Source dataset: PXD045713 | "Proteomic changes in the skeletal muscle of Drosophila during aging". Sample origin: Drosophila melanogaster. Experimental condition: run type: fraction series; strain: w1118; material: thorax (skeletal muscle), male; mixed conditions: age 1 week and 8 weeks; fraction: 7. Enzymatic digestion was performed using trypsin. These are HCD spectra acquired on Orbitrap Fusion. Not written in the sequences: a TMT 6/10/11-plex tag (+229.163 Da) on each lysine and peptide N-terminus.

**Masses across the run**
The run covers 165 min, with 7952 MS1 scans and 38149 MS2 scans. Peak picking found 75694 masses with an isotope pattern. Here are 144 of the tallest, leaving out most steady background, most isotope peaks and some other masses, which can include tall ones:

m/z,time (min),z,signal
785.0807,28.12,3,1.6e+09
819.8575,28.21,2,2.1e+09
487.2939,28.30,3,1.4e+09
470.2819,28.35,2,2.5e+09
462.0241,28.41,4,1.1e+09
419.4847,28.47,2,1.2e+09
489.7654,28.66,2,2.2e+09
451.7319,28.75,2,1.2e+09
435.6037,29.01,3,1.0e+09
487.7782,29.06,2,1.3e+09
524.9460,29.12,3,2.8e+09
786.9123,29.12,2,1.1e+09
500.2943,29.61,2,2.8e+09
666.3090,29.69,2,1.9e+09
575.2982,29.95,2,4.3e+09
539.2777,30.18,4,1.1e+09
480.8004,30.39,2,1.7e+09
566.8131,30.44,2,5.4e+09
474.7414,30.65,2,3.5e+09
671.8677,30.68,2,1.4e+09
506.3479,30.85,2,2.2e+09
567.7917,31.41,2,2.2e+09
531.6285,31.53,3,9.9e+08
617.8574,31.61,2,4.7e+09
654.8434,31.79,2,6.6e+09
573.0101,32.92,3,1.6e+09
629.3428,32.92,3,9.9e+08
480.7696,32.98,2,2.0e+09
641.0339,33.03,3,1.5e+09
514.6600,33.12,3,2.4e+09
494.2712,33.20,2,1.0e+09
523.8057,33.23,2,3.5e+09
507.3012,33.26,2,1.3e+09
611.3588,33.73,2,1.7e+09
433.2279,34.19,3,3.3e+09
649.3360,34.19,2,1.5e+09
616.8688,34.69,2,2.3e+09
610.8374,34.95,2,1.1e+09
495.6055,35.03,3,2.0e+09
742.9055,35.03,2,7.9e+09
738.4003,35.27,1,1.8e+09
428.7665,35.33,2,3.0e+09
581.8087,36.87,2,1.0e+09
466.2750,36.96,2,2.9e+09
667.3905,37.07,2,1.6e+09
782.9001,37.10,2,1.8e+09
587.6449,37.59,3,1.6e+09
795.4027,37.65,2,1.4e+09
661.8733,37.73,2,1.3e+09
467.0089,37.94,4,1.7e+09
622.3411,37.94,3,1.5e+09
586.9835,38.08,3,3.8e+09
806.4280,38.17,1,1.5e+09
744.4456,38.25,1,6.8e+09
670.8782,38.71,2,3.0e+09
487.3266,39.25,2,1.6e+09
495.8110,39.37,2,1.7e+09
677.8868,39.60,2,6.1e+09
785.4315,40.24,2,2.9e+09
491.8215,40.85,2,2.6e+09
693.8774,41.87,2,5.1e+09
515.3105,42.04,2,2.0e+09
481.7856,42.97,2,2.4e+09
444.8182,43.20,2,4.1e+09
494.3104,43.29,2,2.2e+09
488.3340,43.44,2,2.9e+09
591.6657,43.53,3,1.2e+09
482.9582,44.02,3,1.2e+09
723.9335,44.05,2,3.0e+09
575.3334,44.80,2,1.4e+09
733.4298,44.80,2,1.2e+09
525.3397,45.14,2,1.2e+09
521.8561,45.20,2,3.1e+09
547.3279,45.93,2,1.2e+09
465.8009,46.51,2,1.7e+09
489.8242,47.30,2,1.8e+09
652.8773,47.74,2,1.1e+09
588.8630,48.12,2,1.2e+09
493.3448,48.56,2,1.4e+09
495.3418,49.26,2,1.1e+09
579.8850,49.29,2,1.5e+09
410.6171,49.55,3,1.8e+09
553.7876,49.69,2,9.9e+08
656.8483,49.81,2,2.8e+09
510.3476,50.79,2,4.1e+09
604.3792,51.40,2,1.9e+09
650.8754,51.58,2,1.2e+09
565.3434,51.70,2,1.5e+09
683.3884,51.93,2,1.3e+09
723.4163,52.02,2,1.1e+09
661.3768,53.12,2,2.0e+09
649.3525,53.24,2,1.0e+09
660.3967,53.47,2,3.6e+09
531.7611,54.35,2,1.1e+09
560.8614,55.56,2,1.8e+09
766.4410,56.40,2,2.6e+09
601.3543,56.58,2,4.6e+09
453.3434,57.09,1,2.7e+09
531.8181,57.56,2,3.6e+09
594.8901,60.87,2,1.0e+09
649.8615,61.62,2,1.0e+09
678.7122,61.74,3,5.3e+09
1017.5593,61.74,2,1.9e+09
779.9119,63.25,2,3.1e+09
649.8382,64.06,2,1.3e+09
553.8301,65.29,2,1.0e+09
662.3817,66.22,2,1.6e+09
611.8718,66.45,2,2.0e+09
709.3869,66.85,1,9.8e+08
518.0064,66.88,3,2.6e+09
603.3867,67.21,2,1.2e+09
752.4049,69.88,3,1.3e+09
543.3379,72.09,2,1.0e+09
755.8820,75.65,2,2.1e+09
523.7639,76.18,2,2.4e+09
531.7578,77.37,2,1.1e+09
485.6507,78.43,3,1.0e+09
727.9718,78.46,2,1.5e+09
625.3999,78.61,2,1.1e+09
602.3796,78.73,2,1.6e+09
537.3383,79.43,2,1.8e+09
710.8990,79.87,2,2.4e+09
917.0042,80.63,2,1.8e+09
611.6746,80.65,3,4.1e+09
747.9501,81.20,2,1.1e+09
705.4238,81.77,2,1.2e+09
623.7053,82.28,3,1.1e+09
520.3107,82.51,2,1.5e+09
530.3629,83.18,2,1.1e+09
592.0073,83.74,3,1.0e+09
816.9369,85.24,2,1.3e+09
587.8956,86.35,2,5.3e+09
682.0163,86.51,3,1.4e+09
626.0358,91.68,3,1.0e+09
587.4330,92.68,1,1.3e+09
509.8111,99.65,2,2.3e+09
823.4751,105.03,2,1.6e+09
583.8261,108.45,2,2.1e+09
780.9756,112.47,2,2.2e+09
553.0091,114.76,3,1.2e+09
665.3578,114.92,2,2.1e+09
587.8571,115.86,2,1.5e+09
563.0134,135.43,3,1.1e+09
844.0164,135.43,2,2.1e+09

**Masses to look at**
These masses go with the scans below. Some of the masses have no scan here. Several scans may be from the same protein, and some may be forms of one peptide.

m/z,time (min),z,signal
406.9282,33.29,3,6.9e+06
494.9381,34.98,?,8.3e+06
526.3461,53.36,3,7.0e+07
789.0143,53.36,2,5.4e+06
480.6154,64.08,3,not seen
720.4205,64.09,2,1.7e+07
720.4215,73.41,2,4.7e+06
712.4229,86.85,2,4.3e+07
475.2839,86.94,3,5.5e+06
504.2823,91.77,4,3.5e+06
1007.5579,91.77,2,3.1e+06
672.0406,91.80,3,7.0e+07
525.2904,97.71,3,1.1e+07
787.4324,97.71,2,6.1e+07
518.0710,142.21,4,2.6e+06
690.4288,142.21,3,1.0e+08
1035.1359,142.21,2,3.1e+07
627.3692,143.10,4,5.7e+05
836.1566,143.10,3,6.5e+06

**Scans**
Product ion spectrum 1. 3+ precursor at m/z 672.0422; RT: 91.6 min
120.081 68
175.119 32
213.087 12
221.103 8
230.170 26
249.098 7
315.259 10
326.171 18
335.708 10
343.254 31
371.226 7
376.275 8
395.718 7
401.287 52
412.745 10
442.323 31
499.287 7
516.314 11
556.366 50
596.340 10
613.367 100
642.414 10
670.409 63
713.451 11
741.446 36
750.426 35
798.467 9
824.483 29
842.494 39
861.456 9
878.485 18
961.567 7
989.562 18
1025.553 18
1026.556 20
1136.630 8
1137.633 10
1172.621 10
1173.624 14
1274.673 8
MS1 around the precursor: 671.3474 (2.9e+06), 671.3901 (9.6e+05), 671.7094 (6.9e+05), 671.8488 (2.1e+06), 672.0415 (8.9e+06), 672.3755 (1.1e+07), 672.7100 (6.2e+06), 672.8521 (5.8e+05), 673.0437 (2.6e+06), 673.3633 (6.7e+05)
Peptide: LVNNATFFQHPDLIR - 99%
Source protein: Ryanodine receptor (RyR, Q24498)
Assigned peaks: 613.37: y(5), 120.08: immonium F, 670.41: b(4), 401.29: y(3), 556.37: b(3), 842.49: b(6), 741.45: b(5), 750.43: y(6), 175.12: y(1), 343.25: b(1), 442.32: b(2), 824.48: b(6)-H2O, 230.17: intact tag, 1026.56: y(8) 13C, 1025.55: y(8), 989.56: b(7), 326.17: internal PDL, 878.49: y(7), 213.09: internal PD, 516.31: y(4), 713.45: a(5), 596.34: y(5)-NH3, 642.41: a(4), 1137.63: b(8) 13C, 315.26: a(1), 1172.62: y(9), 861.46: y(7)-NH3, 1136.63: b(8), 961.57: a(7), 499.29: y(4)-NH3

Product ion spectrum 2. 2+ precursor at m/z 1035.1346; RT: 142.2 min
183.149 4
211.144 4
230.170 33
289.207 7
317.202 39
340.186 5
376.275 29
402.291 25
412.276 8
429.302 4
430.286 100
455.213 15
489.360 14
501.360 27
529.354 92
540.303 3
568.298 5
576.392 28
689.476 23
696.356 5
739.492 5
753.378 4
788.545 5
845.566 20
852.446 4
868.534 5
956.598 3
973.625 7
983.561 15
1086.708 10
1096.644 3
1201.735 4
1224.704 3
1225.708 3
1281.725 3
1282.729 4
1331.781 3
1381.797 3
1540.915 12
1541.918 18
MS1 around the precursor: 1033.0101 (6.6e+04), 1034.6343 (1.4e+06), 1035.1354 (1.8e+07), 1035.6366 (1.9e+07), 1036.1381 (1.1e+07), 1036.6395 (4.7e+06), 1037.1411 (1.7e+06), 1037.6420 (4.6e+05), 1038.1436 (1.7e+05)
Peptide: SLVPLEDLQGVLSLK - 99%
Source protein: Ryanodine receptor (RyR, Q24498)
Assigned peaks: 430.29: b(2), 529.35: b(3), 317.20: b(1), 230.17: intact tag, 376.28: y(1), 576.39: y(3), 501.36: a(3), 402.29: a(2), 689.48: y(4), 845.57: y(6), 1541.92: y(12) 13C, 455.21: internal PLED, 983.56: b(7), 489.36: y(2), 1540.92: y(12), 1086.71: y(8), 412.28: b(2)-H2O, 973.63: y(7), 289.21: a(1), 788.55: y(5), 739.49: b(5), 340.19: internal PLE, 696.36: internal PLEDLQ, 868.53: b(6), 568.30: internal PLEDL, 1201.74: y(9), 183.15: internal PL-CO, 1282.73: b(10) 13C, 211.14: internal PL, 1096.64: b(8), 1281.73: b(10), 956.60: y(7)-NH3, 1225.71: b(9) 13C, 1224.70: b(9)

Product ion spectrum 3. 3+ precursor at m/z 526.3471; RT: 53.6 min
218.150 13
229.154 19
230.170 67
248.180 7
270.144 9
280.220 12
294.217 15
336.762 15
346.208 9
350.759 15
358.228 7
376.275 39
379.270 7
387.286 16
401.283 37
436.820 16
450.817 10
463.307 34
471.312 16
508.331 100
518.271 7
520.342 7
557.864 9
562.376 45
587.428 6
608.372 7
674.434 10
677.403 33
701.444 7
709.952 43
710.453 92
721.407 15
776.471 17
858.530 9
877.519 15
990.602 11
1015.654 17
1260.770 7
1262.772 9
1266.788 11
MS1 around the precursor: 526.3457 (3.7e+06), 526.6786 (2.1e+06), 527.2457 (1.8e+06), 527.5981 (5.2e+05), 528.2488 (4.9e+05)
Peptide: KLTVDVSK - 99%
Source protein: Ryanodine receptor (RyR, Q24498)
Assigned peaks: 508.33: b(5)++, 230.17: intact tag, 562.38: y(3), 376.28: y(1), 401.28: b(3)++, 463.31: y(2), 677.40: y(4), 776.47: y(5), 1015.65: b(5), 877.52: y(6), 294.22: b(1)++, 350.76: b(2)++, 990.60: y(7), 450.82: b(4)++, 557.86: b(6)++, 520.34: precursor-H2O+++, 587.43: b(1)

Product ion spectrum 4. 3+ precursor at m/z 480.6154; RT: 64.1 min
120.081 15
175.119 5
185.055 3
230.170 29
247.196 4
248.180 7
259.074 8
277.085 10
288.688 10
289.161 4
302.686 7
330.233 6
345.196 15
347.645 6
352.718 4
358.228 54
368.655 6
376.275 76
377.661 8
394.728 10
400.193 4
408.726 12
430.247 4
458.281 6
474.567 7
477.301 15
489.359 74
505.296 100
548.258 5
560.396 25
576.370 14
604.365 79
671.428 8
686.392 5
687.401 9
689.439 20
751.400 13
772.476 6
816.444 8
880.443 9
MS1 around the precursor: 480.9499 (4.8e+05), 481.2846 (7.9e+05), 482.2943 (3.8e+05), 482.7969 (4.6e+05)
Peptide: QFVM[+15.9949]EALK - 99%
Source protein: Ryanodine receptor (RyR, Q24498)
Assigned peaks: 505.30: b(2), 604.37: b(3), 376.28: y(1), 489.36: y(2), 358.23: b(1), 230.17: intact tag, 560.40: y(3), 689.44: y(4), 120.08: immonium F, 477.30: a(2), 576.37: a(3), 751.40: b(4), 277.09: internal M[+15.9949]E, 687.40: b(4)-CH4SO, 880.44: b(5), 259.07: internal M[+15.9949]E-H2O, 816.44: b(5)-CH4SO, 671.43: y(4)-H2O, 330.23: a(1), 772.48: y(5)-CH4SO

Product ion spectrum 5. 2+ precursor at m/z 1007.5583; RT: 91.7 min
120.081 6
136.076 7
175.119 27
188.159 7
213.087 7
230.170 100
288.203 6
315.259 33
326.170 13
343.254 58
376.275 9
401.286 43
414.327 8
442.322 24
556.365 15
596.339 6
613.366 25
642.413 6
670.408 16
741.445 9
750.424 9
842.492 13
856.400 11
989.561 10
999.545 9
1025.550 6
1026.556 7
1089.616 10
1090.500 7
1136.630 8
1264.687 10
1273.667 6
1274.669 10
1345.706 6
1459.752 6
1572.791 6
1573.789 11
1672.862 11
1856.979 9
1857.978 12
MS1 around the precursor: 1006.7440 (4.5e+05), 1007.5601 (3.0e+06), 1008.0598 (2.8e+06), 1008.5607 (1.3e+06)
Same neutral mass as scan 1, at another charge and at about the same time. Shared peaks include scan 1's b(6), b(7), b(8), y(1), y(3), y(5), y(6) and y(8).
Peptide: LVNNATFFQHPDLIR - 99%
Source protein: Ryanodine receptor (RyR, Q24498)
Assigned peaks: 230.17: intact tag, 343.25: b(1), 401.29: y(3), 315.26: a(1), 175.12: y(1), 613.37: y(5), 442.32: b(2), 670.41: b(4), 556.37: b(3), 842.49: b(6), 326.17: internal PDL, 1573.79: y(13) 13C, 989.56: b(7), 1264.69: b(9), 741.45: b(5), 750.42: y(6), 1136.63: b(8), 414.33: a(2), 213.09: internal PD, 1026.56: y(8) 13C, 1572.79: y(13), 642.41: a(4), 596.34: y(5)-NH3, 120.08: immonium F, 1273.67: y(10), 288.20: y(2), 1025.55: y(8)

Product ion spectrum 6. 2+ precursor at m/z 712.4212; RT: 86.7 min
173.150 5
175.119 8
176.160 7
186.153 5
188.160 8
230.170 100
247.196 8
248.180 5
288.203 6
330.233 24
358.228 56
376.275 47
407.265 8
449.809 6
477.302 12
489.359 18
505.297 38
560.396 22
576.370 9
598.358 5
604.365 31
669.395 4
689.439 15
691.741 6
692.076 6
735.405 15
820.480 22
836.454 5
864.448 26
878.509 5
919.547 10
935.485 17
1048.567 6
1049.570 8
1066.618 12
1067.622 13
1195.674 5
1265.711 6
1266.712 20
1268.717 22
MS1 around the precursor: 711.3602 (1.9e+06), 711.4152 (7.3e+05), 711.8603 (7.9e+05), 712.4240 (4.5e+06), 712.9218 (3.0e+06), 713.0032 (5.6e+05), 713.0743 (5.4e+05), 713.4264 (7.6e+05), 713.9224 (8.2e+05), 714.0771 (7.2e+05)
Compared with scan 4, the neutral mass is about 16.00 Da lighter. Shared peaks include that scan's b(1), b(2), b(3), y(1), y(2), y(3) and y(4). Moved by the same mass: that scan's b(4) to 735.41, b(5) to 864.45.
Peptide: QFVMEALK - 99%
Source protein: Ryanodine receptor (RyR, Q24498)
Assigned peaks: 230.17: intact tag, 358.23: b(1), 376.28: y(1), 505.30: b(2), 604.37: b(3), 864.45: b(5), 330.23: a(1), 820.48: y(5), 560.40: y(3), 489.36: y(2), 935.49: b(6), 689.44: y(4), 735.41: b(4), 1067.62: y(7) 13C, 477.30: a(2), 1066.62: y(7), 919.55: y(6), 576.37: a(3), 1048.57: b(7), 836.45: a(5)

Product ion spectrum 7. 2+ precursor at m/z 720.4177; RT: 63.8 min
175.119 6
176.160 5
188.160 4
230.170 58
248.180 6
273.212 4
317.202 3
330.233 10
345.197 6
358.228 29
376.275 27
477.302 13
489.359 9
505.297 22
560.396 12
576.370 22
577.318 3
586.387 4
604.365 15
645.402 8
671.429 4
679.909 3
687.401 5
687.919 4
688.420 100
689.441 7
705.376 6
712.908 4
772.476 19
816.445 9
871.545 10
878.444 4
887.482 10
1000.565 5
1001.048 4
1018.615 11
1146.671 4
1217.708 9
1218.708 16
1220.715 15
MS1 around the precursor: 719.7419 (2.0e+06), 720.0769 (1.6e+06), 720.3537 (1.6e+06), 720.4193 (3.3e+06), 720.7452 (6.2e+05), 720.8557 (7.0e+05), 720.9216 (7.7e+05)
Same neutral mass as scan 4, at another charge and at about the same time. The peaks in common include scan 4's b(1), b(2), b(3), y(1), y(2), y(3) and y(4).
Peptide: QFVM[+15.9949]EALK - 99%
Source protein: Ryanodine receptor (RyR, Q24498)
Assigned peaks: 688.42: precursor-CH4SO++, 230.17: intact tag, 358.23: b(1), 376.28: y(1), 576.37: a(3), 505.30: b(2), 772.48: y(5)-CH4SO, 604.37: b(3), 477.30: a(2), 560.40: y(3), 1018.62: y(7)-CH4SO, 871.55: y(6)-CH4SO, 887.48: b(6)-CH4SO, 330.23: a(1), 816.45: b(5)-CH4SO, 489.36: y(2), 689.44: y(4), 687.40: b(4)-CH4SO, 1000.57: b(7)-CH4SO, 671.43: y(4)-H2O

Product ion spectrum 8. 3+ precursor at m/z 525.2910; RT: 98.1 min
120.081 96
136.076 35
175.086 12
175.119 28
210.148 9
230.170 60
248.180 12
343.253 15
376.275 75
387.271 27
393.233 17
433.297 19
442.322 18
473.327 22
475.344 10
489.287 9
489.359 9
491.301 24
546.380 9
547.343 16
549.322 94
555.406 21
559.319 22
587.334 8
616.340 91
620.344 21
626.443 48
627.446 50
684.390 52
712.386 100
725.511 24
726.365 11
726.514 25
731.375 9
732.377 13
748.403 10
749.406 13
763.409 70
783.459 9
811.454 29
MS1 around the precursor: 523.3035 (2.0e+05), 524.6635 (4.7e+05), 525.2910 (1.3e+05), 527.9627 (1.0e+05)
Peptide: YVGYVFGGDVLR - 99%
Source protein: Ryanodine receptor (RyR, Q24498)
Assigned peaks: 712.39: b(4), 120.08: immonium F, 549.32: b(3), 616.34: y(6), 763.41: y(7), 230.17: intact tag, 684.39: a(4), 136.08: immonium Y, 811.45: b(5), 175.12: y(1), 387.27: y(3), 559.32: y(5), 393.23: b(1), 783.46: a(5)

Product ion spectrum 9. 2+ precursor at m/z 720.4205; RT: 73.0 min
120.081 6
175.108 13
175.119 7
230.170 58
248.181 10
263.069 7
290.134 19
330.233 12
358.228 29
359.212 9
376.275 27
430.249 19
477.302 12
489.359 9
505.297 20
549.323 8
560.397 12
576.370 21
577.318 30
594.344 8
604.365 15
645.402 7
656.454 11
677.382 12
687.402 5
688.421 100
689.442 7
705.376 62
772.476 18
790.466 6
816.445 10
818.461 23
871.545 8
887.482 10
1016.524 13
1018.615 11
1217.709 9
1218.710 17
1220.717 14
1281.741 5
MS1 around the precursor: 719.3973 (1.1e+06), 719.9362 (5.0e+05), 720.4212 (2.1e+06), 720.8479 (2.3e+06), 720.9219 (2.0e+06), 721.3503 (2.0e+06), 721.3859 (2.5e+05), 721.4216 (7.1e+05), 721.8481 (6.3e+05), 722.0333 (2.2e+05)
The same neutral mass as scan 4, in a different charge state, but 9 min later. Shared peaks include scan 4's b(1), b(2), b(3), y(1), y(2), y(3) and y(4).
Peptide: QFVM[+15.9949]EALK - 99%
Source protein: Ryanodine receptor (RyR, Q24498)
Assigned peaks: 688.42: precursor-CH4SO++, 230.17: intact tag, 358.23: b(1), 376.28: y(1), 818.46: y(5)-H2O, 576.37: a(3), 505.30: b(2), 772.48: y(5)-CH4SO, 604.37: b(3), 560.40: y(3), 477.30: a(2), 330.23: a(1), 1018.62: y(7)-CH4SO, 887.48: b(6)-CH4SO, 816.45: b(5)-CH4SO, 489.36: y(2), 871.55: y(6)-CH4SO, 689.44: y(4), 120.08: immonium F, 687.40: b(4)-CH4SO

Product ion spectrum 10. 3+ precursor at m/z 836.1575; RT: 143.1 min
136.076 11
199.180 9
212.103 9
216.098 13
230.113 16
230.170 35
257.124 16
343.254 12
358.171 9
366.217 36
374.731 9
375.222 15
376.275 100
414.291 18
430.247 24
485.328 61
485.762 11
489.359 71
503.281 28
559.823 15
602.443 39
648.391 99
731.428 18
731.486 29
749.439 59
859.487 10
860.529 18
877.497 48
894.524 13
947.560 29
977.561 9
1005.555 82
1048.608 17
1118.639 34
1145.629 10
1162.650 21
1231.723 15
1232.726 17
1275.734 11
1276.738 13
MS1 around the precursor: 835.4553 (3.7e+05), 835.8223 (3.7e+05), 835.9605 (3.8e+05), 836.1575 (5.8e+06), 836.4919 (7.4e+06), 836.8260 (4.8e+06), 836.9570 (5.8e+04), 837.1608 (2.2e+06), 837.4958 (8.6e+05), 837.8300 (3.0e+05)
Peptide: IAAYTQQIIINTSEELLK - 99%
Source protein: Ryanodine receptor (RyR, Q24498)
Assigned peaks: 376.28: y(1), 648.39: b(4), 1005.56: b(7), 489.36: y(2), 485.33: b(3), 749.44: b(5), 877.50: b(6), 602.44: y(3), 230.17: intact tag, 1118.64: b(8), 731.49: y(4), 947.56: y(6), 1162.65: y(8), 414.29: b(2), 860.53: y(5), 731.43: b(5)-H2O, 1048.61: y(7), 1232.73: b(9) 13C, 230.11: internal TQ, 257.12: internal QQ, 1231.72: b(9), 216.10: internal NT, 1276.74: y(9) 13C, 343.25: b(1), 136.08: immonium Y, 1275.73: y(9), 859.49: b(6)-H2O, 1145.63: y(8)-NH3, 358.17: internal TQQ, 212.10: internal TQ-H2O, 977.56: a(7)

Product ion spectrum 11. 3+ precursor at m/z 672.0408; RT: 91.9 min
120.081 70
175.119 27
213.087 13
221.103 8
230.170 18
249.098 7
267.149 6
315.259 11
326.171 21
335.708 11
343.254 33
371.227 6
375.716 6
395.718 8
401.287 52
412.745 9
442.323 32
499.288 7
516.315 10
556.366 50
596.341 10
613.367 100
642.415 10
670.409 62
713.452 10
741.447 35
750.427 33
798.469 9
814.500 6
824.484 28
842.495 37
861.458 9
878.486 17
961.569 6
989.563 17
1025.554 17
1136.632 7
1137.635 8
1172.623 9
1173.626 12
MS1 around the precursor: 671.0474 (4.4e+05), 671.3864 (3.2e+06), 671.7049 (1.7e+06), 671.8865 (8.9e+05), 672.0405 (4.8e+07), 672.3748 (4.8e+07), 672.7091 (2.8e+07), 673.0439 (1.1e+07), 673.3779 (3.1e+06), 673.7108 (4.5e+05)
The same neutral mass as scan 5, in a different charge state and at about the same time. Recurring here: that scan's b(6), b(7), b(8), y(1), y(3), y(5), y(6) and y(8).
Peptide: LVNNATFFQHPDLIR - 99%
Source protein: Ryanodine receptor (RyR, Q24498)
Assigned peaks: 613.37: y(5), 120.08: immonium F, 670.41: b(4), 401.29: y(3), 556.37: b(3), 842.50: b(6), 741.45: b(5), 750.43: y(6), 343.25: b(1), 442.32: b(2), 824.48: b(6)-H2O, 175.12: y(1), 326.17: internal PDL, 230.17: intact tag, 878.49: y(7), 1025.55: y(8), 989.56: b(7), 213.09: internal PD, 1173.63: y(9) 13C, 315.26: a(1), 713.45: a(5), 596.34: y(5)-NH3, 642.42: a(4), 516.32: y(4), 1172.62: y(9), 861.46: y(7)-NH3, 1137.64: b(8) 13C, 499.29: y(4)-NH3, 1136.63: b(8), 375.72: y(6)++, 814.50: a(6), 961.57: a(7)

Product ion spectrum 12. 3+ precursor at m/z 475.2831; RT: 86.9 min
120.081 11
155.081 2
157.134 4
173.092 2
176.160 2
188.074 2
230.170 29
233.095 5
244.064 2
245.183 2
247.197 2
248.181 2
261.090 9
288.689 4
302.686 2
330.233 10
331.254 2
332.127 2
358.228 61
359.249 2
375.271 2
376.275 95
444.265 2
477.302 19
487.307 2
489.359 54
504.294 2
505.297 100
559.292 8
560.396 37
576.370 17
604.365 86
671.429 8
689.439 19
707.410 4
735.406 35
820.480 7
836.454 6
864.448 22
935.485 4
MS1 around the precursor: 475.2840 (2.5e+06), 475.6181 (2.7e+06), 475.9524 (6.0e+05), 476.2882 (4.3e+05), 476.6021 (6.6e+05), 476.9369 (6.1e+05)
The same neutral mass as scan 6, at another charge and at about the same time. Recurring here: scan 6's b(4), b(5), b(6), y(1), y(2), y(3), y(4) and y(5).
Peptide: QFVMEALK - 99%
Source protein: Ryanodine receptor (RyR, Q24498)
Assigned peaks: 505.30: b(2), 376.28: y(1), 604.37: b(3), 358.23: b(1), 489.36: y(2), 560.40: y(3), 735.41: b(4), 230.17: intact tag, 864.45: b(5), 477.30: a(2), 689.44: y(4), 576.37: a(3), 120.08: immonium F, 330.23: a(1), 261.09: internal ME, 671.43: y(4)-H2O, 820.48: y(5), 836.45: a(5), 233.10: internal ME-CO, 935.49: b(6), 707.41: a(4), 245.18: y(2)++, 359.25: y(1)-NH3, 332.13: internal MEA

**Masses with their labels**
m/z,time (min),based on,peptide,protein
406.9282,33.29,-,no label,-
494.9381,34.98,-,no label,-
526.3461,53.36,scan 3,KLTVDVSK,RyR
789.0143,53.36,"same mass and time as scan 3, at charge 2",KLTVDVSK,RyR
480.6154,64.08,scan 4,QFVM[+15.9949]EALK,RyR
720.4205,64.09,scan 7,QFVM[+15.9949]EALK,RyR
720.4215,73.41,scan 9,QFVM[+15.9949]EALK,RyR
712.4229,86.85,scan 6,QFVMEALK,RyR
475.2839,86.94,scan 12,QFVMEALK,RyR
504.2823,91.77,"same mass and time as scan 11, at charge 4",LVNNATFFQHPDLIR,RyR
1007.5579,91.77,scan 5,LVNNATFFQHPDLIR,RyR
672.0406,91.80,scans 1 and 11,LVNNATFFQHPDLIR,RyR
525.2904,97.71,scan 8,YVGYVFGGDVLR,RyR
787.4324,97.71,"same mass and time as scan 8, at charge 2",YVGYVFGGDVLR,RyR
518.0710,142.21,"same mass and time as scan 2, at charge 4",SLVPLEDLQGVLSLK,RyR
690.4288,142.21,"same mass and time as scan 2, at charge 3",SLVPLEDLQGVLSLK,RyR
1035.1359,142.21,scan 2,SLVPLEDLQGVLSLK,RyR
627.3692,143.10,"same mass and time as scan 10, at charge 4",IAAYTQQIIINTSEELLK,RyR
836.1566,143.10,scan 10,IAAYTQQIIINTSEELLK,RyR

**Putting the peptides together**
- Scans 1, 2, 3, 4, 5, 6, 7, 8, 9, 10, 11 and 12: 6 peptides of Ryanodine receptor (RyR, Q24498). These scans cover residues 209-220, 1910-1917, 2252-2266, 2553-2567, 2719-2726 and 3444-3461 of its 5127 residues.